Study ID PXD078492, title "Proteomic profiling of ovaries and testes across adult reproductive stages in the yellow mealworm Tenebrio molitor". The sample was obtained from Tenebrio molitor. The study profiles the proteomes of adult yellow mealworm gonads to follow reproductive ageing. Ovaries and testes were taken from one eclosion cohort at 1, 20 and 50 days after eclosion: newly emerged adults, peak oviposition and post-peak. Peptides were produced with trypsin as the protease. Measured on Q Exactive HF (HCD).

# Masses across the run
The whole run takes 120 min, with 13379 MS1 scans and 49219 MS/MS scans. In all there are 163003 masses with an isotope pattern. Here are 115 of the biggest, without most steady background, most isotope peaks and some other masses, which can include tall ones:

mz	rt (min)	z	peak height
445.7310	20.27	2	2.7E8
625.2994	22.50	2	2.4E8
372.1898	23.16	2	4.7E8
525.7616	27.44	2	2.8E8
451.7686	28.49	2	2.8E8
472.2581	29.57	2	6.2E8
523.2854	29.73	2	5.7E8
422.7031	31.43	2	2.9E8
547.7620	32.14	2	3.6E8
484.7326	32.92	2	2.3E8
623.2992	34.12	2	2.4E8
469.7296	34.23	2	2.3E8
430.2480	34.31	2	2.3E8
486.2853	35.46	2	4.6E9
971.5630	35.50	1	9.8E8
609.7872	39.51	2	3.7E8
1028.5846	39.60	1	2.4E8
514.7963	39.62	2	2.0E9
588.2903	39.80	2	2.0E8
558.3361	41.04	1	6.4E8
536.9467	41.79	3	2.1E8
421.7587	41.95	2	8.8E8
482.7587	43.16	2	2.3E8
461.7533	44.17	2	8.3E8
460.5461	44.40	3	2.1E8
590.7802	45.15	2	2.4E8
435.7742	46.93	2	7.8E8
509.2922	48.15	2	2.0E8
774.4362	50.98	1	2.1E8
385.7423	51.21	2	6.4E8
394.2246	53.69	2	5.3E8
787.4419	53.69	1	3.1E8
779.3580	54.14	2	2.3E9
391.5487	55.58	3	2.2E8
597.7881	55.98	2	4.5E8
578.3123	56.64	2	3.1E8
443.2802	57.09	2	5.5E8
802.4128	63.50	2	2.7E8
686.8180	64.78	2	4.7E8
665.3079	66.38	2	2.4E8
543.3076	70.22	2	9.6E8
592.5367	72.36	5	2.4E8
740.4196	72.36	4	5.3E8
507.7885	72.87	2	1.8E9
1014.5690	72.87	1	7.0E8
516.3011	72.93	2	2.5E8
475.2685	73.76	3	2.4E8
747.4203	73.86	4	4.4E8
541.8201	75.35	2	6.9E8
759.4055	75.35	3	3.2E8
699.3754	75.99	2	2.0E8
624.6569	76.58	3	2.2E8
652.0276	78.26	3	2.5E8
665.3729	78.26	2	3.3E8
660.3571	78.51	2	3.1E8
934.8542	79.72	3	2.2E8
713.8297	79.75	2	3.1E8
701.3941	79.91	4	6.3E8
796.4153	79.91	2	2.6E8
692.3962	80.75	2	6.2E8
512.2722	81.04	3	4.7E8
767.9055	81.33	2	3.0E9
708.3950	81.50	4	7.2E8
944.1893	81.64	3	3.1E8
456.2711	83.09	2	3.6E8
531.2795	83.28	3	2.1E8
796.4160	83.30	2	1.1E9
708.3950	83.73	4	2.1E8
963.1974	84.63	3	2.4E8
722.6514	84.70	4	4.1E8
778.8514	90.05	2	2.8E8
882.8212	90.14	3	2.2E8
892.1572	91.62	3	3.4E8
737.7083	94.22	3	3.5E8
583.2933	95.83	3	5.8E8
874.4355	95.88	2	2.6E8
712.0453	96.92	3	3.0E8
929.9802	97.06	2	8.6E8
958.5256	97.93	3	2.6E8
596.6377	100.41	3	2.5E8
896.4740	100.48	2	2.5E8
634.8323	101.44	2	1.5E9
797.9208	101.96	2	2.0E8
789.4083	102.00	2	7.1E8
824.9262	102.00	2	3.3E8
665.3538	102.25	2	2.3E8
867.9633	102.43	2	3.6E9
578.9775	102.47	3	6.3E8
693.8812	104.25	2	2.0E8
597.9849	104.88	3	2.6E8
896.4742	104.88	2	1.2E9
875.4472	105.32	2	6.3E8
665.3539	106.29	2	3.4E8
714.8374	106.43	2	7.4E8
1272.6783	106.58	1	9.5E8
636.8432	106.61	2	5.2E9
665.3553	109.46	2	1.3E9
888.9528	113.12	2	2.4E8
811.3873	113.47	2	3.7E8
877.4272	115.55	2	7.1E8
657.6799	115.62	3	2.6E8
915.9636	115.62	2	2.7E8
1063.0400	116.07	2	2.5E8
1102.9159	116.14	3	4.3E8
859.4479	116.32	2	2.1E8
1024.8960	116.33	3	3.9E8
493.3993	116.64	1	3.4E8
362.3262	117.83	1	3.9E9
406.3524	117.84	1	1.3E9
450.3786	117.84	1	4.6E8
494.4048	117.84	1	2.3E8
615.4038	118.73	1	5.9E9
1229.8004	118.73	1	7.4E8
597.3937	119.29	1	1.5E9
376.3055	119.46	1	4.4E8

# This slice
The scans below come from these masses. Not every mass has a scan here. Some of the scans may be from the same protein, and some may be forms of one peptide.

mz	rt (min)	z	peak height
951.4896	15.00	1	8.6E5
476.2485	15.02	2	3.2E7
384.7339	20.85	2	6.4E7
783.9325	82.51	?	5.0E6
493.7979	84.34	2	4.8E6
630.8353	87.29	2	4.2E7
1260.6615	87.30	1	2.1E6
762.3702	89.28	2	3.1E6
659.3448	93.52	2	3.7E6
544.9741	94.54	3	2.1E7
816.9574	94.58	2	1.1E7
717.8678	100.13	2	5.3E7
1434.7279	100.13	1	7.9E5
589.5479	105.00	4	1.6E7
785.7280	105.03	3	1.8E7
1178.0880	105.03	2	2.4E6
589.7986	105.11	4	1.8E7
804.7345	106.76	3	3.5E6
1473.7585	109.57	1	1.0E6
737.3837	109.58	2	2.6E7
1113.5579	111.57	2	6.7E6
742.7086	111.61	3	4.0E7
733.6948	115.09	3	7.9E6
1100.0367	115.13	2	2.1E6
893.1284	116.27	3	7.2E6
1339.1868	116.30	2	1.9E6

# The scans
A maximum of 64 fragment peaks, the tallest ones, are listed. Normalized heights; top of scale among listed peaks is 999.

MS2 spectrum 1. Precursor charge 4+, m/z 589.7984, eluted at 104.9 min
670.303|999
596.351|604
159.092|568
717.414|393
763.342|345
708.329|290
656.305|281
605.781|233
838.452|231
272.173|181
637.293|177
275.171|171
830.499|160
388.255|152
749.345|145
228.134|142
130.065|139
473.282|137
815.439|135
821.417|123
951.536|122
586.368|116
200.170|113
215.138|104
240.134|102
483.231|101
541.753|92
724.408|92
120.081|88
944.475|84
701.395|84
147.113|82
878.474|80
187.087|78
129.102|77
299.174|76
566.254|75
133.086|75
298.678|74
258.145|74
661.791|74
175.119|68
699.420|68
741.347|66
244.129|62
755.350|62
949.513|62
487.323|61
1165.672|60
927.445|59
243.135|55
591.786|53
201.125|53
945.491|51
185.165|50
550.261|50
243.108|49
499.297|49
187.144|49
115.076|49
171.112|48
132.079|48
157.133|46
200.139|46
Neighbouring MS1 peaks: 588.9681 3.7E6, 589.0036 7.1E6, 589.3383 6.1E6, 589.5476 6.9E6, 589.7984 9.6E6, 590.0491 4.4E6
Peak annotations: 147.11 -> y1 +K, 275.17 -> y3 +GA, 388.26 -> y4 +L, 487.32 -> y5 +V, 717.41 -> y7 +ET, 830.50 -> y8 +I, 815.44 -> y14++, 483.23 -> b4, 541.75 -> b9++, 605.78 -> b10++ +Q, 670.30 -> b11++ +E, 763.34 -> b12++ +W, 129.10 -> y1-H2O, 200.14 -> y2-H2O, 201.13 -> y2-NH3, 258.15 -> y3-NH3, 661.79 -> b11-NH3++, 171.11 -> int LG, 215.14 -> int IE-CO, 243.14 -> int IE, 159.09 -> immonium W
Top hit: RNPDQDREAQEWIETVLGAK picked at isotope +1
Match confidence: very strong
From: Calponin-homology (CH) domain-containing protein (GEV33_013772, A0A8J6L2B6)

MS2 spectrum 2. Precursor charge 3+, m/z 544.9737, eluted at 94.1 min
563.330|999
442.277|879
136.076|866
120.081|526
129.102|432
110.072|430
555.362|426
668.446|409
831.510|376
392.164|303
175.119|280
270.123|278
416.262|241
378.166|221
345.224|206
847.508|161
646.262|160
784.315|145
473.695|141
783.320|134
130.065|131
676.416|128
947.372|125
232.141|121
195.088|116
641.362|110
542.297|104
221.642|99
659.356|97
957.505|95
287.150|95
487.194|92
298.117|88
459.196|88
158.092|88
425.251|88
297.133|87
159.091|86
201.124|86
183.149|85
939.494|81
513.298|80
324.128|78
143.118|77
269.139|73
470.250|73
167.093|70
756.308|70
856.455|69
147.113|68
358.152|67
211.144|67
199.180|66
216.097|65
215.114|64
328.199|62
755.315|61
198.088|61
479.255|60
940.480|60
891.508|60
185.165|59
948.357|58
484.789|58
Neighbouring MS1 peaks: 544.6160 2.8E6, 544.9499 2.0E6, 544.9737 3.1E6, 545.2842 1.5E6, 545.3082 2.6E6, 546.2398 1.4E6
Peak annotations: 175.12 -> y1 +R, 232.14 -> y2 +G, 345.22 -> y3 +L, 416.26 -> y4 +A, 563.33 -> y5 +F, 676.42 -> y6 +I, 891.51 -> y8 +NT, 542.30 -> b5, 641.36 -> b6 +V, 856.46 -> b8 +TN, 957.51 -> b9 +T, 479.26 -> b9++, 158.09 -> y1-NH3, 215.11 -> y2-NH3, 328.20 -> y3-NH3, 939.49 -> b9-H2O, 940.48 -> b9-NH3, 470.25 -> b9-H2O++, 120.08 -> immonium F
Top hit: KDIGQVTNTIFALGR
Match confidence: very strong
From: Calponin-homology (CH) domain-containing protein (GEV33_013772, A0A8J6L2B6)

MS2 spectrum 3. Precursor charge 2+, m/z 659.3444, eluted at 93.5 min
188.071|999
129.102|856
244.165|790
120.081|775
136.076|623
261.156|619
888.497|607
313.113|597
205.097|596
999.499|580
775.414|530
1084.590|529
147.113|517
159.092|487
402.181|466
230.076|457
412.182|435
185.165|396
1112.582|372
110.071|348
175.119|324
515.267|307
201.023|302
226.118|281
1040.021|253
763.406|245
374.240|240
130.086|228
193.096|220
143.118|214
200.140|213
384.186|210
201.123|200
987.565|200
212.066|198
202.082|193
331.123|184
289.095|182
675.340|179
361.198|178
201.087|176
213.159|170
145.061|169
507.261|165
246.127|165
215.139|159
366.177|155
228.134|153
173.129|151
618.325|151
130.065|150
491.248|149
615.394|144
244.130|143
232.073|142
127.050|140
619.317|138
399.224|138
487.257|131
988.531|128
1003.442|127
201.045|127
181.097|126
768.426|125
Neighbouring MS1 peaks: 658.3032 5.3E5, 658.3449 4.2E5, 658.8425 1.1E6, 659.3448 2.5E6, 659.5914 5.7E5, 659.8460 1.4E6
Peak annotations: 147.11 -> y1 +K, 261.16 -> y2 +N, 374.24 -> y3 +I, 775.41 -> y6 +C(cam)QL, 888.50 -> y7 +L, 987.57 -> y8 +V, 230.08 -> b2 +(cam)-DG, 331.12 -> b3 +T, 129.10 -> y1-H2O, 130.09 -> y1-NH3, 244.13 -> y2-NH3, 212.07 -> b2-H2O, 313.11 -> b3-H2O, 412.18 -> b4-H2O, 145.06 -> a1, 202.08 -> a2, 402.18 -> int LC(cam)Q, 515.27 -> int LC(cam)QL
Top hit: (cam)-DGTVLC(cam)QLINK
Match confidence: weak
Other possibilities: D(cam)GTVLC(cam)QLINK (very weak)
These differ only in where the modification sits.
From: Calponin-homology (CH) domain-containing protein (GEV33_013772, A0A8J6L2B6), if the peptide is right

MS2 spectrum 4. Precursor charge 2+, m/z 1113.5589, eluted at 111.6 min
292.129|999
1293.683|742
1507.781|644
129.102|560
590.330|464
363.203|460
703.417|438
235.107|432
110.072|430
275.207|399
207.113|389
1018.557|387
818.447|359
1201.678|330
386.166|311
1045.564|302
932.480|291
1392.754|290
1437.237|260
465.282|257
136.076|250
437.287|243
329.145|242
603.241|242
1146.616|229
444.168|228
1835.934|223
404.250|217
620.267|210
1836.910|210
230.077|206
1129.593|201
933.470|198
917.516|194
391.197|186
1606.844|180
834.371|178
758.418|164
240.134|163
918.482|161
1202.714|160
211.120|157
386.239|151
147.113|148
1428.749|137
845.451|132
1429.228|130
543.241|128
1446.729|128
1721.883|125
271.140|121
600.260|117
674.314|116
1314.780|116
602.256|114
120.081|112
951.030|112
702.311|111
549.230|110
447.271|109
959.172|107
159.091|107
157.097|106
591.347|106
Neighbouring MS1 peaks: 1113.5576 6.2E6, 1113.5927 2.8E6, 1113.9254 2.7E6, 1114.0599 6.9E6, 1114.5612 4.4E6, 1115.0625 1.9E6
Peak annotations: 147.11 -> y1 +K, 275.21 -> y2 +K, 404.25 -> y3 +E, 590.33 -> y4 +W, 703.42 -> y5 +L, 818.45 -> y6 +D, 917.52 -> y7 +V, 1018.56 -> y8 +T, 1146.62 -> y9 +Q, 1293.68 -> y10 +F, 1392.75 -> y11 +V, 1507.78 -> y12 +D, 1606.84 -> y13 +V, 1721.88 -> y14 +D, 1835.93 -> y15 +N, 235.11 -> b2 +AY, 292.13 -> b3 +G, 391.20 -> b4 +V, 620.27 -> b6 +ND, 834.37 -> b8 +VD, 129.10 -> y1-H2O, 386.24 -> y3-H2O, 1129.59 -> y9-NH3, 602.26 -> b6-H2O, 603.24 -> b6-NH3, 702.31 -> b7-NH3, 207.11 -> a2, 363.20 -> a4, 157.10 -> int GV, 230.08 -> int ND, 271.14 -> int GVN, 329.15 -> int VND, 386.17 -> int GVND, 120.08 -> immonium F, 136.08 -> immonium Y, 159.09 -> immonium W
Top hit: AYGVNDVDVFQTVDLWEKK
Match confidence: very strong
From: Calponin-homology (CH) domain-containing protein (GEV33_013772, A0A8J6L2B6)

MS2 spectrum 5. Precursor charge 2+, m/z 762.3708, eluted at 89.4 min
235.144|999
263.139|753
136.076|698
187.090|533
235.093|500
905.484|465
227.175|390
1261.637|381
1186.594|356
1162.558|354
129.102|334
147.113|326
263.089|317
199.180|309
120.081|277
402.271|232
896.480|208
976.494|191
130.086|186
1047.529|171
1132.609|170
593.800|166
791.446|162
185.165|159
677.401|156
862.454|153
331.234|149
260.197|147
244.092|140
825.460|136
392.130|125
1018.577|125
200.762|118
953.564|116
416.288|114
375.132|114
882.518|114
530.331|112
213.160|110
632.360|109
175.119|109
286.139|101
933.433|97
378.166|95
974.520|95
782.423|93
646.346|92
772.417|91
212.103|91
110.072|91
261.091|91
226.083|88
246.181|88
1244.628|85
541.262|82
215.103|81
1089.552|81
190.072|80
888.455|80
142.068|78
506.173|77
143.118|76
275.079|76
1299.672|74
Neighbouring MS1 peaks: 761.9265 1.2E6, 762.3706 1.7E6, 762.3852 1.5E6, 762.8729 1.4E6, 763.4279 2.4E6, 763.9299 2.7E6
Peak annotations: 147.11 -> y1 +K, 260.20 -> y2 +L, 331.23 -> y3 +A, 402.27 -> y4 +A, 530.33 -> y5 +Q, 677.40 -> y6 +F, 791.45 -> y7 +N, 905.48 -> y8 +N, 1018.58 -> y9 +I, 1132.61 -> y10 +N, 263.09 -> b2 +MM, 392.13 -> b3 +E, 506.17 -> b4 +N, 129.10 -> y1-H2O, 130.09 -> y1-NH3, 888.46 -> y8-NH3, 1244.63 -> y11-NH3, 235.09 -> a2, 375.13 -> int MEN, 120.08 -> immonium F
Top hit: MMENINNFQAALK
Match confidence: very strong
From: Calponin-homology (CH) domain-containing protein (GEV33_013772, A0A8J6L2B6)
Further peaks fit a co-eluting peptide: VYVDANTETDAVVK (2+), giving 246.18 -> y2, 263.14 -> b2, 416.29 -> y4, 632.36 -> y6, 862.45 -> y8, 976.49 -> y9, 1047.53 -> y10, 1162.56 -> y11

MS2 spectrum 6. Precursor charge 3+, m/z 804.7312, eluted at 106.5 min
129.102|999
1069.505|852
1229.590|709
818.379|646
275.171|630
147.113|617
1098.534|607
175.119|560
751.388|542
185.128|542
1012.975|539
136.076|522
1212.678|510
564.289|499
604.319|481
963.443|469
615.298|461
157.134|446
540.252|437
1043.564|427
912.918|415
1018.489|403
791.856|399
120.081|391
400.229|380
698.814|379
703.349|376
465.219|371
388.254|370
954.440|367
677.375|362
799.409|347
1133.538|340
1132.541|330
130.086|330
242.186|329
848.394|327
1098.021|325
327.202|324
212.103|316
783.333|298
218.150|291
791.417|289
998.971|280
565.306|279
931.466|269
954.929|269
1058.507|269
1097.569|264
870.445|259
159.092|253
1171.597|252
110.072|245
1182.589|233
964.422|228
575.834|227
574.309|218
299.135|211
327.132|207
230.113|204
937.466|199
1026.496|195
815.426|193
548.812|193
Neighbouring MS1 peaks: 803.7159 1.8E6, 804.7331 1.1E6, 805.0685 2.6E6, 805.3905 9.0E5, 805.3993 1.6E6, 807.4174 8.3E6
Peak annotations: 147.11 -> y1 +K, 218.15 -> y2 +A, 275.17 -> y3 +G, 388.25 -> y4 +L, 815.43 -> y14++, 540.25 -> b4, 783.33 -> b6 +QD, 698.81 -> b11++, 791.86 -> b12++ +W, 848.39 -> b13++ +I, 912.92 -> b14++ +E, 963.44 -> b15++ +T, 1012.98 -> b16++ +V, 1069.51 -> b17++ +L, 1098.02 -> b18++ +G, 1133.54 -> b19++ +A, 129.10 -> y1-H2O, 130.09 -> y1-NH3, 954.44 -> b15-H2O++, 954.93 -> b15-NH3++, 327.13 -> int NPD, 159.09 -> immonium W
Top hit: (cam)-RNPDQDREAQEWIETVLGAK
Match confidence: very weak
Other possibilities: RNPD(cam)QDREAQEWIETVLGAK (very weak)
These differ only in where the modification sits.
From: Calponin-homology (CH) domain-containing protein (GEV33_013772, A0A8J6L2B6), if the peptide is right

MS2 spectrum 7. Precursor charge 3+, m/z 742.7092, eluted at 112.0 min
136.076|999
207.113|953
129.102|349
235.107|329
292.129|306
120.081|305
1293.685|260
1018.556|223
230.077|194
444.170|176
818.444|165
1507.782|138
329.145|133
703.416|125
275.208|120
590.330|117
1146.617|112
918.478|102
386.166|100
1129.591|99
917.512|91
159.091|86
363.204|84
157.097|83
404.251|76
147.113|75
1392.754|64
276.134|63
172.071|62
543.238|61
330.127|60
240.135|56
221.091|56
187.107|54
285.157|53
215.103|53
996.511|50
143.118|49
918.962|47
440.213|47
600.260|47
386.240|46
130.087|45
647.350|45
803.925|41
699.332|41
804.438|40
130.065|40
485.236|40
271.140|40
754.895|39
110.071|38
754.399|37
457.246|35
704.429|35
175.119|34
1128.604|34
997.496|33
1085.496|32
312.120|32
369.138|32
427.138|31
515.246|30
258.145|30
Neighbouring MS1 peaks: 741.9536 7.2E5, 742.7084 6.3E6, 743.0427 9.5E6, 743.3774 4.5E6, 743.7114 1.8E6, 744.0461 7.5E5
Same neutral mass as scan 4, in a different charge state and at about the same time. Recurring here: that scan's y5, y6, y7, y8, y9, y10, y11 and y12.
Peak annotations: 147.11 -> y1 +K, 275.21 -> y2 +K, 404.25 -> y3 +E, 590.33 -> y4 +W, 703.42 -> y5 +L, 818.44 -> y6 +D, 917.51 -> y7 +V, 1018.56 -> y8 +T, 1146.62 -> y9 +Q, 1293.69 -> y10 +F, 647.35 -> y10++, 1392.75 -> y11 +V, 1507.78 -> y12 +D, 754.40 -> y12++, 803.93 -> y13++ +V, 996.51 -> y17++, 235.11 -> b2 +AY, 292.13 -> b3 +G, 129.10 -> y1-H2O, 130.09 -> y1-NH3, 386.24 -> y3-H2O, 1128.60 -> y9-H2O, 1129.59 -> y9-NH3, 207.11 -> a2, 157.10 -> int GV, 187.11 -> int DV-CO, 215.10 -> int DV, 221.09 -> int YG, 230.08 -> int ND, 240.14 -> int EK-H2O, 258.15 -> int EK, 271.14 -> int GVN, 276.13 -> int FQ, 329.15 -> int VND, 386.17 -> int GVND, 444.17 -> int NDVD, 120.08 -> immonium F, 136.08 -> immonium Y, 159.09 -> immonium W, 754.90 -> y12++ isotope
Top hit: AYGVNDVDVFQTVDLWEKK
Match confidence: very strong
From: Calponin-homology (CH) domain-containing protein (GEV33_013772, A0A8J6L2B6)

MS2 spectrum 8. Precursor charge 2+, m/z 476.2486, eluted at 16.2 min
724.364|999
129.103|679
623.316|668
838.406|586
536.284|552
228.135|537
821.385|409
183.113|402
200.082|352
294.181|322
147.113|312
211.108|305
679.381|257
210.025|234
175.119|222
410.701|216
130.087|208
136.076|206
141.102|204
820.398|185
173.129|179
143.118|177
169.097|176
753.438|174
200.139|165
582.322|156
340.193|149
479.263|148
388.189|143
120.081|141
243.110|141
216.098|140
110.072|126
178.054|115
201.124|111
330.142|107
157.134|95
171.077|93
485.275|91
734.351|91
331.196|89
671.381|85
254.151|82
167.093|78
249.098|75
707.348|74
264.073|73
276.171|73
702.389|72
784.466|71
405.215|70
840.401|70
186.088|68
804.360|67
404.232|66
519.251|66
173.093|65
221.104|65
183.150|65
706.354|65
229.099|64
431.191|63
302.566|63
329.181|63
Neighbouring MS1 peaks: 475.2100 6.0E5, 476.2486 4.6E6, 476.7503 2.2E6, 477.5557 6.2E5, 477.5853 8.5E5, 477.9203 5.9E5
Peak annotations: 147.11 -> y1 +K, 294.18 -> y2 +F, 479.26 -> y4 +GQ, 536.28 -> y5 +G, 623.32 -> y6 +S, 724.36 -> y7 +T, 838.41 -> y8 +N, 228.14 -> b2 +IN, 329.18 -> b3 +T, 129.10 -> y1-H2O, 130.09 -> y1-NH3, 276.17 -> y2-H2O, 404.23 -> y3-H2O, 405.22 -> y3-NH3, 706.35 -> y7-H2O, 820.40 -> y8-H2O, 821.39 -> y8-NH3, 410.70 -> y8-H2O++, 211.11 -> b2-NH3, 200.14 -> a2, 186.09 -> int GQ, 216.10 -> int NT, 243.11 -> int GGQ, 330.14 -> int SGGQ, 120.08 -> immonium F
Top hit: INTSGGQFK
Match confidence: very strong
From: Calponin-homology (CH) domain-containing protein (GEV33_013772, A0A8J6L2B6)

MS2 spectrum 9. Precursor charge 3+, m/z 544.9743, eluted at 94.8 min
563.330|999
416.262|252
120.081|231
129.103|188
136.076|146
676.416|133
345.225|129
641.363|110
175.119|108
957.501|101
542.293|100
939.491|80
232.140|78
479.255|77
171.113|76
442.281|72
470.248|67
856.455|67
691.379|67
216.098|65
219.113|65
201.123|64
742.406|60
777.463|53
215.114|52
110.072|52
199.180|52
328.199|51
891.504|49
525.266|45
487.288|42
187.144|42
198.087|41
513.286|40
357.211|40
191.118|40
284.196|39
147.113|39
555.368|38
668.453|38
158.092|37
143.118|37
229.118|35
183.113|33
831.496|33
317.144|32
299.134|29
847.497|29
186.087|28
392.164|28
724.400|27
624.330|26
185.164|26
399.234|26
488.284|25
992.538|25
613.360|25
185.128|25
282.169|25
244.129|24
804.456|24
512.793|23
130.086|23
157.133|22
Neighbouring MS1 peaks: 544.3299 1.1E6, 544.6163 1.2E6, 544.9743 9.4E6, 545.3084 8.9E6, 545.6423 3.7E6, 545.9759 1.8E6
The same precursor as scan 2. Shared peaks include scan 2's b9++, y1, y2, y3, y4, y5, y6 and y8.
Peak annotations: 175.12 -> y1 +R, 232.14 -> y2 +G, 345.23 -> y3 +L, 416.26 -> y4 +A, 563.33 -> y5 +F, 282.17 -> y5++, 676.42 -> y6 +I, 777.46 -> y7 +T, 891.50 -> y8 +N, 244.13 -> b2 +KD, 357.21 -> b3 +I, 542.29 -> b5 +GQ, 641.36 -> b6 +V, 742.41 -> b7 +T, 856.46 -> b8 +N, 957.50 -> b9 +T, 479.26 -> b9++, 158.09 -> y1-NH3, 215.11 -> y2-NH3, 328.20 -> y3-NH3, 399.23 -> y4-NH3, 525.27 -> b5-NH3, 624.33 -> b6-NH3, 724.40 -> b7-H2O, 939.49 -> b9-H2O, 470.25 -> b9-H2O++, 143.12 -> int IG-CO, 157.13 -> int AL-CO, 171.11 -> int IG, 183.11 -> int VT-H2O, 185.13 -> int AL, 186.09 -> int GQ, 191.12 -> int FA-CO, 198.09 -> int TN-H2O, 201.12 -> int VT, 216.10 -> int TN, 219.11 -> int FA, 229.12 -> int DI, 299.13 -> int TNT-H2O, 317.14 -> int TNT, 120.08 -> immonium F
Top hit: KDIGQVTNTIFALGR
Match confidence: very strong
From: Calponin-homology (CH) domain-containing protein (GEV33_013772, A0A8J6L2B6)

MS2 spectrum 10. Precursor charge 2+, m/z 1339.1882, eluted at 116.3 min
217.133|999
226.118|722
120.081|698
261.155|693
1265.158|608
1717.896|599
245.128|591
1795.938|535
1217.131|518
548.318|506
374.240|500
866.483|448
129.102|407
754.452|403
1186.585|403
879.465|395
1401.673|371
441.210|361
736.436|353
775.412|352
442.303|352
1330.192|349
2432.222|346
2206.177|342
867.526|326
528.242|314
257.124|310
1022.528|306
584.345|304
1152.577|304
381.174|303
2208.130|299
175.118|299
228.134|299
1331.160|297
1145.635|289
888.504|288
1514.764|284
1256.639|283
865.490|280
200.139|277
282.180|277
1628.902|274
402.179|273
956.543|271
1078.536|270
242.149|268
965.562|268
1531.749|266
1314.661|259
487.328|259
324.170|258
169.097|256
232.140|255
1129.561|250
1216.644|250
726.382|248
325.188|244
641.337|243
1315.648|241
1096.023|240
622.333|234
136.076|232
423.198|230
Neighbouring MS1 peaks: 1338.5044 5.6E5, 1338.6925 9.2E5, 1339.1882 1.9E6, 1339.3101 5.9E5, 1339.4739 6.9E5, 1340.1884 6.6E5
Peak annotations: 261.16 -> y2 +NK, 374.24 -> y3 +I, 487.33 -> y4 +L, 775.41 -> y6 +C(cam)Q, 888.50 -> y7 +L, 1145.64 -> y10 +GTV, 1628.90 -> y14, 2432.22 -> y21, 1216.64 -> y21++, 1265.16 -> y22++ +P, 245.13 -> b2 +FP, 528.24 -> b5 +PGE, 641.34 -> b6 +L, 1531.75 -> b13, 129.10 -> y1-H2O, 622.33 -> y11-NH3++, 324.17 -> b3-H2O, 1256.64 -> b22-H2O++, 217.13 -> a2, 1330.19 -> precursor-NH3++, 381.17 -> int PPGE, 402.18 -> int LC(cam)Q, 120.08 -> immonium F, 136.08 -> immonium Y
Top hit: FPPGELYEDVIRDGTVLC(cam)QLINK picked at isotope +1
Match confidence: very strong
From: Calponin-homology (CH) domain-containing protein (GEV33_013772, A0A8J6L2B6)

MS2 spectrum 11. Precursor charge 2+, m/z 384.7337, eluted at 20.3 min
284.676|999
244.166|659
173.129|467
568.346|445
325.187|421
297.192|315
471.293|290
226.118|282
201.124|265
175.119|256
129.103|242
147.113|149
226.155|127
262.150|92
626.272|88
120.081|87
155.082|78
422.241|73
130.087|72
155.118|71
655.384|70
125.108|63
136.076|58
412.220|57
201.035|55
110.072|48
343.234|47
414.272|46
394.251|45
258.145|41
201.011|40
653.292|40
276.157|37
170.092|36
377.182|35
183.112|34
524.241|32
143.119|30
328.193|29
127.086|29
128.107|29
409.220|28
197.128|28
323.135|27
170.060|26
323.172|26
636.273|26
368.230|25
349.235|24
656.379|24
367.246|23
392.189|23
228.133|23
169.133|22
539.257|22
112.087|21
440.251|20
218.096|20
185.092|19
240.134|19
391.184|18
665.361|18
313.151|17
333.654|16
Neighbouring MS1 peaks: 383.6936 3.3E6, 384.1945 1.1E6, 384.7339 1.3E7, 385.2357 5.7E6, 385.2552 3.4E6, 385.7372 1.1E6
Peak annotations: 147.11 -> y1 +K, 244.17 -> y2 +P, 343.23 -> y3 +V, 414.27 -> y4 +A, 471.29 -> y5 +G, 568.35 -> y6 +P, 284.68 -> y6++, 655.38 -> y7 +S, 328.19 -> y7++, 201.12 -> b2 +LS, 129.10 -> y1-H2O, 130.09 -> y1-NH3, 226.16 -> y2-H2O, 183.11 -> b2-H2O, 173.13 -> a2, 127.09 -> int PG-CO, 155.08 -> int PG, 169.13 -> int VP-CO, 185.09 -> int SP, 197.13 -> int VP, 226.12 -> int PGA, 228.13 -> int GAV, 313.15 -> int SPGA, 325.19 -> int PGAV, 422.24 -> int PGAVP
Top hit: LSPGAVPK
Match confidence: very strong
From: Calponin-homology (CH) domain-containing protein (GEV33_013772, A0A8J6L2B6)

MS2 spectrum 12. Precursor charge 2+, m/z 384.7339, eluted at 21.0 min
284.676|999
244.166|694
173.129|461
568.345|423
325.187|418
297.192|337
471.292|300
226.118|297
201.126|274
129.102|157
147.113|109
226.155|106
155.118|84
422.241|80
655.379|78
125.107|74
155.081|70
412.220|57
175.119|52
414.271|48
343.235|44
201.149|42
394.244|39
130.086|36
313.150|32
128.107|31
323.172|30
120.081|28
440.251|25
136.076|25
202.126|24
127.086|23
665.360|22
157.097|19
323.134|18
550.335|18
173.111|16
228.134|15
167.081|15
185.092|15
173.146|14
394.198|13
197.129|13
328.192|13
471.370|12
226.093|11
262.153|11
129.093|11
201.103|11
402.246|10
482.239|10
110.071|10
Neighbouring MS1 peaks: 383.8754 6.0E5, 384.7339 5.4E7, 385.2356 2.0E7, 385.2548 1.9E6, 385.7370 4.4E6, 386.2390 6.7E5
The same precursor as scan 11. Shared peaks include that scan's y2, y3, y4, y5, y6, y6++, y7 and y7++.
Peak annotations: 147.11 -> y1 +K, 244.17 -> y2 +P, 343.24 -> y3 +V, 414.27 -> y4 +A, 471.29 -> y5 +G, 568.35 -> y6 +P, 284.68 -> y6++, 655.38 -> y7 +S, 328.19 -> y7++, 201.13 -> b2 +LS, 129.10 -> y1-H2O, 130.09 -> y1-NH3, 226.16 -> y2-H2O, 173.13 -> a2, 127.09 -> int PG-CO, 155.08 -> int PG, 157.10 -> int SP-CO, 167.08 -> int SP-H2O, 185.09 -> int SP, 197.13 -> int VP, 226.12 -> int PGA, 228.13 -> int GAV, 313.15 -> int SPGA, 325.19 -> int PGAV, 422.24 -> int PGAVP
Top hit: LSPGAVPK
Match confidence: very strong
From: Calponin-homology (CH) domain-containing protein (GEV33_013772, A0A8J6L2B6)

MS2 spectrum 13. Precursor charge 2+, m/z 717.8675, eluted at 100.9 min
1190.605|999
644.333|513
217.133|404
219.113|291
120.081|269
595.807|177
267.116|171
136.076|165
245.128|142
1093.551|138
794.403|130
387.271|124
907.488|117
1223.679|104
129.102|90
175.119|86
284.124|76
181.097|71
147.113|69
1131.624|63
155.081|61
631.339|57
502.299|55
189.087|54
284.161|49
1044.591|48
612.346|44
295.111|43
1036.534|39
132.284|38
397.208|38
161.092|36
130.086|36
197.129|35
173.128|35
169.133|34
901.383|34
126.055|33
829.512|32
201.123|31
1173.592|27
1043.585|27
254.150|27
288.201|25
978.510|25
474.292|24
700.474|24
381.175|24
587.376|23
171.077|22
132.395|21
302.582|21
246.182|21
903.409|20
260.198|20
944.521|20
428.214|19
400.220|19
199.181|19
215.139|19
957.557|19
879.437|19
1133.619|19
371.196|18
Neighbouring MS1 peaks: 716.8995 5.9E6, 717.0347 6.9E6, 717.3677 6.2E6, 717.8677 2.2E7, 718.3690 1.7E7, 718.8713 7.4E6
Peak annotations: 175.12 -> y1 +R, 288.20 -> y2 +I, 387.27 -> y3 +V, 502.30 -> y4 +D, 631.34 -> y5 +E, 794.40 -> y6 +Y, 907.49 -> y7 +L, 1036.53 -> y8 +E, 1093.55 -> y9 +G, 1190.61 -> y10 +P, 595.81 -> y10++, 644.33 -> y11++ +P, 245.13 -> b2 +FP, 217.13 -> a2, 155.08 -> int PG, 284.12 -> int PGE, 381.18 -> int PPGE, 397.21 -> int PGEL, 120.08 -> immonium F, 136.08 -> immonium Y
Top hit: FPPGELYEDVIR
Match confidence: very strong
From: Calponin-homology (CH) domain-containing protein (GEV33_013772, A0A8J6L2B6)

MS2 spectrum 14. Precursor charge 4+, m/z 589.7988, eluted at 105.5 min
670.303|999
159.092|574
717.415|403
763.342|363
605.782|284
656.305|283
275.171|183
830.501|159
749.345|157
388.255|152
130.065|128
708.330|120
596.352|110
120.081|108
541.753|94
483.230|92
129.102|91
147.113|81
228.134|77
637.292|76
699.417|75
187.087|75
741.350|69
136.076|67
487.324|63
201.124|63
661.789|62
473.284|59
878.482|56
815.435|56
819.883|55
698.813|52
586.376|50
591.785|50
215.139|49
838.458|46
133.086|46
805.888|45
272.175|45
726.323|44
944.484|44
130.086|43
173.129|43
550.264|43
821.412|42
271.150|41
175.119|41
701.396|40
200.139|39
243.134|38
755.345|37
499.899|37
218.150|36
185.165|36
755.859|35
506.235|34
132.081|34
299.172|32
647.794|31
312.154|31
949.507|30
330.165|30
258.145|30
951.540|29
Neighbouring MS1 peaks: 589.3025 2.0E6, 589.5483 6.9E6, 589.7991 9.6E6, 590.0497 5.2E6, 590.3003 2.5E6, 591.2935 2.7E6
Peak annotations: 147.11 -> y1 +K, 218.15 -> y2 +A, 275.17 -> y3 +G, 388.26 -> y4 +L, 487.32 -> y5 +V, 717.42 -> y7 +ET, 830.50 -> y8 +I, 815.44 -> y14++, 271.15 -> b2 +RN, 483.23 -> b4 +PD, 726.32 -> b6 +QD, 506.24 -> b8++ +RE, 541.75 -> b9++ +A, 605.78 -> b10++ +Q, 670.30 -> b11++ +E, 763.34 -> b12++ +W, 819.88 -> b13++ +I, 129.10 -> y1-H2O, 130.09 -> y1-NH3, 200.14 -> y2-H2O, 201.12 -> y2-NH3, 258.15 -> y3-NH3, 661.79 -> b11-NH3++, 215.14 -> int IE-CO, 243.13 -> int IE, 312.15 -> int ETV-H2O, 330.17 -> int ETV, 159.09 -> immonium W
Top hit: RNPDQDREAQEWIETVLGAK picked at isotope +1
Match confidence: very strong
From: Calponin-homology (CH) domain-containing protein (GEV33_013772, A0A8J6L2B6)

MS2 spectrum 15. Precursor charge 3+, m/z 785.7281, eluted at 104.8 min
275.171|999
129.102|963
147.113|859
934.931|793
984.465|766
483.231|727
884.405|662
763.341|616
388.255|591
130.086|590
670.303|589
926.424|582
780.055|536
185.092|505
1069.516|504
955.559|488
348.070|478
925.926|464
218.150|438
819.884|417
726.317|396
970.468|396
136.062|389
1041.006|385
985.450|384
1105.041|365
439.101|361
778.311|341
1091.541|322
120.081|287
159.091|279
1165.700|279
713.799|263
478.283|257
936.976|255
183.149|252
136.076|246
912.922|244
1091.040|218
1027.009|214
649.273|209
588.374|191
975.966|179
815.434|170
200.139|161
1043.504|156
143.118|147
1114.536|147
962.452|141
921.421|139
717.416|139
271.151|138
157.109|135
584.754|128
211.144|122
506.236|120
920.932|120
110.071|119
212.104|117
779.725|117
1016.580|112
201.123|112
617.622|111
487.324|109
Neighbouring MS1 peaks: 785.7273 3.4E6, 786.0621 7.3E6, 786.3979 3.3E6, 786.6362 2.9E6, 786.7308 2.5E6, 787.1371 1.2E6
Peak annotations: 147.11 -> y1 +K, 218.15 -> y2 +A, 275.17 -> y3 +G, 388.26 -> y4 +L, 487.32 -> y5 +V, 588.37 -> y6 +T, 717.42 -> y7 +E, 1016.58 -> y9 +WI, 815.43 -> y14++, 936.98 -> y16++ +QD, 271.15 -> b2 +RN, 483.23 -> b4 +PD, 726.32 -> b6 +QD, 506.24 -> b8++ +RE, 670.30 -> b11++ +AQE, 763.34 -> b12++ +W, 819.88 -> b13++ +I, 884.41 -> b14++ +E, 934.93 -> b15++ +T, 984.47 -> b16++ +V, 1041.01 -> b17++ +L, 1069.52 -> b18++ +G, 1105.04 -> b19++ +A, 129.10 -> y1-H2O, 130.09 -> y1-NH3, 200.14 -> y2-H2O, 201.12 -> y2-NH3, 1091.04 -> y19-H2O++, 925.93 -> b15-H2O++, 926.42 -> b15-NH3++, 779.73 -> precursor-H2O+++, 780.06 -> precursor-NH3+++, 212.10 -> int NP, 159.09 -> immonium W, 1091.54 -> y19-H2O++ isotope
Top hit: RNPDQDREAQEWIETVLGAK
Match confidence: very strong
From: Calponin-homology (CH) domain-containing protein (GEV33_013772, A0A8J6L2B6)

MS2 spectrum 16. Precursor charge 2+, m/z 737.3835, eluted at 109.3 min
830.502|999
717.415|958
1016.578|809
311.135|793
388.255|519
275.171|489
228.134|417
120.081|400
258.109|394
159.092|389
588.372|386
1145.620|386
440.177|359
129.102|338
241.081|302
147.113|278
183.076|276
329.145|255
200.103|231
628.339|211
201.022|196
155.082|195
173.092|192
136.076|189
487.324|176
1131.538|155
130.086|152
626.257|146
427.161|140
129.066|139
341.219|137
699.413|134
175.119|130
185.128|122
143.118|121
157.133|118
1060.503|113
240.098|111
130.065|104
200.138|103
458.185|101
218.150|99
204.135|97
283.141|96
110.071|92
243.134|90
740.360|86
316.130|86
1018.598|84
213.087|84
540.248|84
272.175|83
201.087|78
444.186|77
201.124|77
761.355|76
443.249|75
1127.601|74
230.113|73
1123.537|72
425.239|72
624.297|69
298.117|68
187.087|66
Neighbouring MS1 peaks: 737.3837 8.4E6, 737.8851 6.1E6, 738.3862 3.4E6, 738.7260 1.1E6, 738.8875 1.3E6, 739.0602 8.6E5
Relative to scan 15, this peptide measures about 881.41 Da lighter. Shared peaks include that scan's y1, y2, y3, y4, y5, y6, y7 and y9.
Peak annotations: 147.11 -> y1 +K, 218.15 -> y2 +A, 275.17 -> y3 +G, 388.26 -> y4 +L, 487.32 -> y5 +V, 588.37 -> y6 +T, 717.42 -> y7 +E, 830.50 -> y8 +I, 1016.58 -> y9 +W, 1145.62 -> y10 +E, 201.09 -> b2 +EA, 329.15 -> b3 +Q, 458.19 -> b4 +E, 129.10 -> y1-H2O, 130.09 -> y1-NH3, 200.14 -> y2-H2O, 201.12 -> y2-NH3, 1127.60 -> y10-H2O, 628.34 -> y11-H2O++, 183.08 -> b2-H2O, 311.14 -> b3-H2O, 440.18 -> b4-H2O, 626.26 -> b5-H2O, 173.09 -> a2, 129.07 -> int GA, 200.10 -> int AQ, 230.11 -> int QE-CO, 240.10 -> int QE-H2O, 243.13 -> int IE, 258.11 -> int QE, 298.12 -> int EW-H2O, 316.13 -> int EW, 341.22 -> int VLGA, 443.25 -> int IETV, 444.19 -> int QEW, 159.09 -> immonium W
Top hit: EAQEWIETVLGAK
Match confidence: very strong
From: Calponin-homology (CH) domain-containing protein (GEV33_013772, A0A8J6L2B6)

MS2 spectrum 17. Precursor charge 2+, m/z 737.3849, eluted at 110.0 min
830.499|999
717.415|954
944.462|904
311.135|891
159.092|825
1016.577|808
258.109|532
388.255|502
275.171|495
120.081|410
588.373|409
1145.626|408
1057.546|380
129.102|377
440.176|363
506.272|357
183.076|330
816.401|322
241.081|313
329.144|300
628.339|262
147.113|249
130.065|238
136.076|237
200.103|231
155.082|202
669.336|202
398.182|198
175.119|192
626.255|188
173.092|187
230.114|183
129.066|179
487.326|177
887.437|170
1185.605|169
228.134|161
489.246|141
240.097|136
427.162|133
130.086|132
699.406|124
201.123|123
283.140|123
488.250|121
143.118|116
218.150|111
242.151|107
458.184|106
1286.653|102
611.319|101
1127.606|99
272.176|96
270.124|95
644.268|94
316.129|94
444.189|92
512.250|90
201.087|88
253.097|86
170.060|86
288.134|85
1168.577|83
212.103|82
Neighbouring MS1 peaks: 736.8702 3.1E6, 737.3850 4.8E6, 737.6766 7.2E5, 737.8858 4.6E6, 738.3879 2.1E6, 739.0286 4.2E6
Same precursor as scan 16. Shared peaks include scan 16's y3, y4, y5, y6, y7, y8, y9 and y10.
Peak annotations: 147.11 -> y1 +K, 218.15 -> y2 +A, 275.17 -> y3 +G, 388.26 -> y4 +L, 487.33 -> y5 +V, 588.37 -> y6 +T, 717.42 -> y7 +E, 830.50 -> y8 +I, 1016.58 -> y9 +W, 1145.63 -> y10 +E, 201.09 -> b2 +EA, 329.14 -> b3 +Q, 458.18 -> b4 +E, 644.27 -> b5 +W, 129.10 -> y1-H2O, 130.09 -> y1-NH3, 201.12 -> y2-NH3, 699.41 -> y7-H2O, 1127.61 -> y10-H2O, 628.34 -> y11-H2O++, 183.08 -> b2-H2O, 311.14 -> b3-H2O, 440.18 -> b4-H2O, 626.26 -> b5-H2O, 173.09 -> a2, 129.07 -> int GA, 200.10 -> int AQ, 230.11 -> int QE-CO, 240.10 -> int QE-H2O, 242.15 -> int LGA, 258.11 -> int QE, 316.13 -> int EW, 444.19 -> int QEW, 159.09 -> immonium W
Top hit: EAQEWIETVLGAK
Match confidence: very strong
From: Calponin-homology (CH) domain-containing protein (GEV33_013772, A0A8J6L2B6)
Further peaks fit a co-eluting peptide: WTQLGAFYPFSR (2+), giving 175.12 -> y1, 288.13 -> b2, 506.27 -> y4, 669.34 -> y5, 816.40 -> y6, 887.44 -> y7, 944.46 -> y8, 1057.55 -> y9, 1185.61 -> y10, 1286.65 -> y11

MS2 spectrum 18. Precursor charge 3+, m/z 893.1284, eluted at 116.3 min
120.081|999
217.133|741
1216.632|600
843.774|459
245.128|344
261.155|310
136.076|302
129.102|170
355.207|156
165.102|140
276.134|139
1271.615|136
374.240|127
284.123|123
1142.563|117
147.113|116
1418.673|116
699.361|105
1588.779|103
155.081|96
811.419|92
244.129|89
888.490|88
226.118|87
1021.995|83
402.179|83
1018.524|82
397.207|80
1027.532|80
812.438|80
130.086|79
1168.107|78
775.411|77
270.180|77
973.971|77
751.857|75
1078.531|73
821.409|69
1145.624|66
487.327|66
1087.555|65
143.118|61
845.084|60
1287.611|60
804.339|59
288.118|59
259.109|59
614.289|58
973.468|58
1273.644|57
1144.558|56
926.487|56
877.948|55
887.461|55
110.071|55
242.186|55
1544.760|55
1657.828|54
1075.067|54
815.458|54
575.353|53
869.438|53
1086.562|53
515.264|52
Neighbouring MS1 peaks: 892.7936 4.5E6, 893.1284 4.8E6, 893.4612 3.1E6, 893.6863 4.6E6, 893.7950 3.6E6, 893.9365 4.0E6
Peak annotations: 147.11 -> y1 +K, 261.16 -> y2 +N, 374.24 -> y3 +I, 487.33 -> y4 +L, 775.41 -> y6 +C(cam)Q, 888.49 -> y7 +L, 1145.62 -> y10 +GTV, 1018.52 -> y17++, 1075.07 -> y18++ +L, 1168.11 -> y20++ +GE, 1216.63 -> y21++ +P, 811.42 -> y21+++, 843.77 -> y22+++ +P, 245.13 -> b2 +FP, 1588.78 -> b14, 129.10 -> y1-H2O, 130.09 -> y1-NH3, 244.13 -> y2-NH3, 217.13 -> a2, 155.08 -> int PG, 284.12 -> int PGE, 397.21 -> int PGEL, 402.18 -> int LC(cam)Q, 515.26 -> int LC(cam)QL, 120.08 -> immonium F, 136.08 -> immonium Y
Top hit: FPPGELYEDVIRDGTVLC(cam)QLINK picked at isotope +1
Match confidence: very strong
From: Calponin-homology (CH) domain-containing protein (GEV33_013772, A0A8J6L2B6)

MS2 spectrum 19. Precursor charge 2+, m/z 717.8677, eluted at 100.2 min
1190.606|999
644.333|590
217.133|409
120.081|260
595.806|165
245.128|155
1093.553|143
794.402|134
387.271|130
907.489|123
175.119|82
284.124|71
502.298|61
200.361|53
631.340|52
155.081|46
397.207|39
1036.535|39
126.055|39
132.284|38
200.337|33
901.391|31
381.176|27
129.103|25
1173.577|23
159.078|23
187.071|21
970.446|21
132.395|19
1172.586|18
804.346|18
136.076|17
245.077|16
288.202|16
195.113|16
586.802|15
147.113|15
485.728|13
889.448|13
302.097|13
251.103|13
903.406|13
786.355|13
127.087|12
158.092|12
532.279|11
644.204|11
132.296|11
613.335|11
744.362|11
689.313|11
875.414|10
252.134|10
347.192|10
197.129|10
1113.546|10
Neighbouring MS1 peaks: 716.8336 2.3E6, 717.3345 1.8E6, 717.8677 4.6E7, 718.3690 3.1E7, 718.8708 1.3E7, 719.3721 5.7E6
The same precursor as scan 13. Recurring here: that scan's y5, y6, y7, y8, y9, y10, y10++ and y11++.
Peak annotations: 175.12 -> y1 +R, 288.20 -> y2 +I, 387.27 -> y3 +V, 502.30 -> y4 +D, 631.34 -> y5 +E, 794.40 -> y6 +Y, 907.49 -> y7 +L, 1036.54 -> y8 +E, 1093.55 -> y9 +G, 1190.61 -> y10 +P, 595.81 -> y10++, 644.33 -> y11++ +P, 245.13 -> b2 +FP, 158.09 -> y1-NH3, 613.34 -> y5-H2O, 1172.59 -> y10-H2O, 1173.58 -> y10-NH3, 586.80 -> y10-H2O++, 217.13 -> a2, 127.09 -> int PG-CO, 155.08 -> int PG, 159.08 -> int GE-CO, 187.07 -> int GE, 195.11 -> int PP, 245.08 -> int ED, 252.13 -> int PPG, 284.12 -> int PGE, 381.18 -> int PPGE, 397.21 -> int PGEL, 689.31 -> int PGELYE, 120.08 -> immonium F, 136.08 -> immonium Y
Top hit: FPPGELYEDVIR
Match confidence: very strong
From: Calponin-homology (CH) domain-containing protein (GEV33_013772, A0A8J6L2B6)

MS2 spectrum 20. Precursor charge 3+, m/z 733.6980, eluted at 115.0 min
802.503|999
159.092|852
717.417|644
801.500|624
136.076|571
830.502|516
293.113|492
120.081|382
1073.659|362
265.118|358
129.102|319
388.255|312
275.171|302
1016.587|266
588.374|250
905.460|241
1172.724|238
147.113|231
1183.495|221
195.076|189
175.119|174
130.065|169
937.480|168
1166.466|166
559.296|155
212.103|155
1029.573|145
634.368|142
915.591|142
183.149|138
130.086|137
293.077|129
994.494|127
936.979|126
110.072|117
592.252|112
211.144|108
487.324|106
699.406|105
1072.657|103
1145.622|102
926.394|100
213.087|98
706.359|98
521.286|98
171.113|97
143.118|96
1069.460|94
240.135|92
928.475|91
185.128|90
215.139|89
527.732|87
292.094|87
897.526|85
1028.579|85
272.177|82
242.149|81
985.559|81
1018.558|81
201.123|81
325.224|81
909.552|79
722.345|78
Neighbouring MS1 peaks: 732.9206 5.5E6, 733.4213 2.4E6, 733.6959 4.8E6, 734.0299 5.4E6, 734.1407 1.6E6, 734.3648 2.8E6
Relative to scan 15, this peptide measures about 156.09 Da lighter. Shared peaks include scan 15's y1, y3, y4, y5, y6, y7, y9 and y16++. Shifted by that mass, divided by the ion's charge: that scan's b11++ to 592.25 (b10++ here).
Peak annotations: 147.11 -> y1 +K, 275.17 -> y3 +GA, 388.26 -> y4 +L, 487.32 -> y5 +V, 588.37 -> y6 +T, 717.42 -> y7 +E, 830.50 -> y8 +I, 1016.59 -> y9 +W, 1145.62 -> y10 +E, 936.98 -> y16++, 994.49 -> y17++ +D, 212.10 -> b2 +NP, 926.39 -> b8, 527.73 -> b9++ +Q, 1183.50 -> b10 +E, 592.25 -> b10++, 129.10 -> y1-H2O, 130.09 -> y1-NH3, 201.12 -> y2-NH3, 699.41 -> y7-H2O, 928.48 -> y16-NH3++, 195.08 -> b2-NH3, 1166.47 -> b10-NH3, 242.15 -> int LGA, 159.09 -> immonium W, 937.48 -> y16++ isotope
Top hit: NPDQDREAQEWIETVLGAK
Match confidence: very strong
From: Calponin-homology (CH) domain-containing protein (GEV33_013772, A0A8J6L2B6)

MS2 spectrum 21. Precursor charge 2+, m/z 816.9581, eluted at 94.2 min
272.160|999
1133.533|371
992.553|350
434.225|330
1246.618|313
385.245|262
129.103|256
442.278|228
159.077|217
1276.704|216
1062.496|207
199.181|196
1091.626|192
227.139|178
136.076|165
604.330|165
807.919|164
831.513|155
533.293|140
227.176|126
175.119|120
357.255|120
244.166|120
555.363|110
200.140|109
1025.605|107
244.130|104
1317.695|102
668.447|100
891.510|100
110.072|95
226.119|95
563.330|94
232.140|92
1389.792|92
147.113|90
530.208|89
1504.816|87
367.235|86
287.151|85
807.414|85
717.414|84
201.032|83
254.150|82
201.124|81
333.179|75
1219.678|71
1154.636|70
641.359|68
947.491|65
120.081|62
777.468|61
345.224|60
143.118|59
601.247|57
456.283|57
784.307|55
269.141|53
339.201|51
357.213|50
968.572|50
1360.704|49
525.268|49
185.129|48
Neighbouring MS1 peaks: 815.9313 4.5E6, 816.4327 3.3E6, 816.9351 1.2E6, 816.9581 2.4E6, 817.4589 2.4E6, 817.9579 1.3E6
Same neutral mass as scan 9, in a different charge state. The peaks in common include that scan's b3, b6, y1, y2, y3, y5, y7 and y8.
Peak annotations: 175.12 -> y1 +R, 232.14 -> y2 +G, 345.22 -> y3 +L, 563.33 -> y5 +FA, 777.47 -> y7 +TI, 891.51 -> y8 +N, 992.55 -> y9 +T, 1091.63 -> y10 +V, 1219.68 -> y11 +Q, 1276.70 -> y12 +G, 1389.79 -> y13 +I, 1504.82 -> y14 +D, 244.13 -> b2 +KD, 357.21 -> b3 +I, 641.36 -> b6 +GQV, 226.12 -> b2-H2O, 339.20 -> b3-H2O, 525.27 -> b5-NH3, 120.08 -> immonium F
Top hit: KDIGQVTNTIFALGR
Match confidence: very strong
From: Calponin-homology (CH) domain-containing protein (GEV33_013772, A0A8J6L2B6)

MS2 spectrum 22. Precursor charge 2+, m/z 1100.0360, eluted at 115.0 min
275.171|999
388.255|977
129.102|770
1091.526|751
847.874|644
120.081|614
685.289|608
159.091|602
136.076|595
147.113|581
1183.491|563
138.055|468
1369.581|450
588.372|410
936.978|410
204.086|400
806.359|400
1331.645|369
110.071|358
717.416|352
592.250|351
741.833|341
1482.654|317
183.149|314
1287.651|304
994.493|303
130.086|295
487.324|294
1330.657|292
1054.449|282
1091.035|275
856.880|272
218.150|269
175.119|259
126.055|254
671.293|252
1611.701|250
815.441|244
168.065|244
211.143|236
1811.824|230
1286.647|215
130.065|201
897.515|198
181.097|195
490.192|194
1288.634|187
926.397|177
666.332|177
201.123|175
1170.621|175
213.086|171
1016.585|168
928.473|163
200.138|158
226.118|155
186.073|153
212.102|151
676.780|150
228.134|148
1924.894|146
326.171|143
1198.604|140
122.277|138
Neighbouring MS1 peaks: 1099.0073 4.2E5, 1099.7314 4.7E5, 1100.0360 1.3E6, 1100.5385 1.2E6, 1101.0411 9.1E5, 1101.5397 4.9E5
The same neutral mass as scan 20, in a different charge state and at about the same time. Shared peaks include scan 20's y3, y4, y5, y6, y7, y9, y16++ and y17++.
Peak annotations: 147.11 -> y1 +K, 218.15 -> y2 +A, 275.17 -> y3 +G, 388.26 -> y4 +L, 487.32 -> y5 +V, 588.37 -> y6 +T, 717.42 -> y7 +E, 1016.59 -> y9 +WI, 815.44 -> y14++, 936.98 -> y16++ +QD, 994.49 -> y17++ +D, 212.10 -> b2 +NP, 926.40 -> b8, 1054.45 -> b9 +Q, 1183.49 -> b10 +E, 592.25 -> b10++, 1369.58 -> b11 +W, 685.29 -> b11++, 1482.65 -> b12 +I, 741.83 -> b12++, 1611.70 -> b13 +E, 806.36 -> b13++, 856.88 -> b14++ +T, 1811.82 -> b15 +V, 1924.89 -> b16 +L, 129.10 -> y1-H2O, 130.09 -> y1-NH3, 200.14 -> y2-H2O, 201.12 -> y2-NH3, 928.47 -> y16-NH3++, 676.78 -> b11-NH3++, 847.87 -> b14-H2O++, 1091.04 -> precursor-H2O++, 1091.53 -> precursor-NH3++, 213.09 -> int PD, 159.09 -> immonium W
Top hit: NPDQDREAQEWIETVLGAK
Match confidence: very strong
From: Calponin-homology (CH) domain-containing protein (GEV33_013772, A0A8J6L2B6)

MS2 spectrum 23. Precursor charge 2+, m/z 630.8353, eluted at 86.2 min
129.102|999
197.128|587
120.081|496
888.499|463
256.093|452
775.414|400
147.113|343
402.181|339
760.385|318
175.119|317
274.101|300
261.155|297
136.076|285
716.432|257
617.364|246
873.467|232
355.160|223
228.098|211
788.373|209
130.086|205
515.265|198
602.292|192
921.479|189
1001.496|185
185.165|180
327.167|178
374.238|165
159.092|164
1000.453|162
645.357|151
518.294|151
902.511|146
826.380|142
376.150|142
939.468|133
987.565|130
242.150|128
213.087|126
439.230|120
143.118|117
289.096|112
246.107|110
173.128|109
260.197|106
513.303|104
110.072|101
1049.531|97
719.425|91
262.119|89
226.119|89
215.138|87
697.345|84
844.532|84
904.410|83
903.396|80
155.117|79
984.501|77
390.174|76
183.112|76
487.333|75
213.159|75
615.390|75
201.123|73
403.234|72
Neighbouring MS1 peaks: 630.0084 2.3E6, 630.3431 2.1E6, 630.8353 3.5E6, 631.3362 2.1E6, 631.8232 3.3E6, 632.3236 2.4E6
Peak annotations: 147.11 -> y1 +K, 261.16 -> y2 +N, 374.24 -> y3 +I, 615.39 -> y5 +QL, 775.41 -> y6 +C(cam), 888.50 -> y7 +L, 987.57 -> y8 +V, 274.10 -> b3 +DGT, 129.10 -> y1-H2O, 130.09 -> y1-NH3, 256.09 -> b3-H2O, 355.16 -> b4-H2O, 246.11 -> a3, 402.18 -> int LC(cam)Q, 515.27 -> int LC(cam)QL
Top hit: DGTVLC(cam)QLINK
Match confidence: very strong
From: Calponin-homology (CH) domain-containing protein (GEV33_013772, A0A8J6L2B6)

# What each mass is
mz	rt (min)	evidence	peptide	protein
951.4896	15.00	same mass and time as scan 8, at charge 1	INTSGGQFK	Calponin-homology (CH) domain-containing protein (A0A8J6L2B6)
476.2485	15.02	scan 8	INTSGGQFK	Calponin-homology (CH) domain-containing protein (A0A8J6L2B6)
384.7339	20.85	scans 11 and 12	LSPGAVPK	Calponin-homology (CH) domain-containing protein (A0A8J6L2B6)
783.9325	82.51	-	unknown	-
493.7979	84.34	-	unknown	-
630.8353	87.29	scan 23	DGTVLC(cam)QLINK	Calponin-homology (CH) domain-containing protein (A0A8J6L2B6)
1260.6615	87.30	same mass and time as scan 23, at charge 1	DGTVLC(cam)QLINK	Calponin-homology (CH) domain-containing protein (A0A8J6L2B6)
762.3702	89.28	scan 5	MMENINNFQAALK	Calponin-homology (CH) domain-containing protein (A0A8J6L2B6)
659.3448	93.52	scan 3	(cam)-DGTVLC(cam)QLINK (only a guess)	Calponin-homology (CH) domain-containing protein (A0A8J6L2B6), if the peptide is right
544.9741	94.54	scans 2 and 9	KDIGQVTNTIFALGR	Calponin-homology (CH) domain-containing protein (A0A8J6L2B6)
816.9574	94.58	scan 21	KDIGQVTNTIFALGR	Calponin-homology (CH) domain-containing protein (A0A8J6L2B6)
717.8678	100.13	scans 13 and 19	FPPGELYEDVIR	Calponin-homology (CH) domain-containing protein (A0A8J6L2B6)
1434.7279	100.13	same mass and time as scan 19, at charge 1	FPPGELYEDVIR	Calponin-homology (CH) domain-containing protein (A0A8J6L2B6)
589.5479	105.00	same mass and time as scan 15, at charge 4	RNPDQDREAQEWIETVLGAK	Calponin-homology (CH) domain-containing protein (A0A8J6L2B6)
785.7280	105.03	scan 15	RNPDQDREAQEWIETVLGAK	Calponin-homology (CH) domain-containing protein (A0A8J6L2B6)
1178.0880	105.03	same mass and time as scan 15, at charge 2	RNPDQDREAQEWIETVLGAK	Calponin-homology (CH) domain-containing protein (A0A8J6L2B6)
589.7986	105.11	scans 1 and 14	RNPDQDREAQEWIETVLGAK picked at isotope +1	Calponin-homology (CH) domain-containing protein (A0A8J6L2B6)
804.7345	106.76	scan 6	(cam)-RNPDQDREAQEWIETVLGAK (only a guess)	Calponin-homology (CH) domain-containing protein (A0A8J6L2B6), if the peptide is right
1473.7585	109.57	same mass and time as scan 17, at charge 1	EAQEWIETVLGAK	Calponin-homology (CH) domain-containing protein (A0A8J6L2B6)
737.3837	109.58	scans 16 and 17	EAQEWIETVLGAK	Calponin-homology (CH) domain-containing protein (A0A8J6L2B6)
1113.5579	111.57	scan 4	AYGVNDVDVFQTVDLWEKK	Calponin-homology (CH) domain-containing protein (A0A8J6L2B6)
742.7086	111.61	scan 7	AYGVNDVDVFQTVDLWEKK	Calponin-homology (CH) domain-containing protein (A0A8J6L2B6)
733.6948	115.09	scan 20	NPDQDREAQEWIETVLGAK	Calponin-homology (CH) domain-containing protein (A0A8J6L2B6)
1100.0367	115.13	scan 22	NPDQDREAQEWIETVLGAK	Calponin-homology (CH) domain-containing protein (A0A8J6L2B6)
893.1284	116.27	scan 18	FPPGELYEDVIRDGTVLC(cam)QLINK picked at isotope +1	Calponin-homology (CH) domain-containing protein (A0A8J6L2B6)
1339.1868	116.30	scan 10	FPPGELYEDVIRDGTVLC(cam)QLINK picked at isotope +1	Calponin-homology (CH) domain-containing protein (A0A8J6L2B6)

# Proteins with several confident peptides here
- Scans 1, 2, 4, 5, 7, 8, 9, 10, 11, 12, 13, 14, 15, 16, 17, 18, 19, 20, 21, 22 and 23: 11 peptides of Calponin-homology (CH) domain-containing protein (GEV33_013772, A0A8J6L2B6). These scans cover residues 15-120 of its 280 residues. Scans 3 and 6 may belong here too.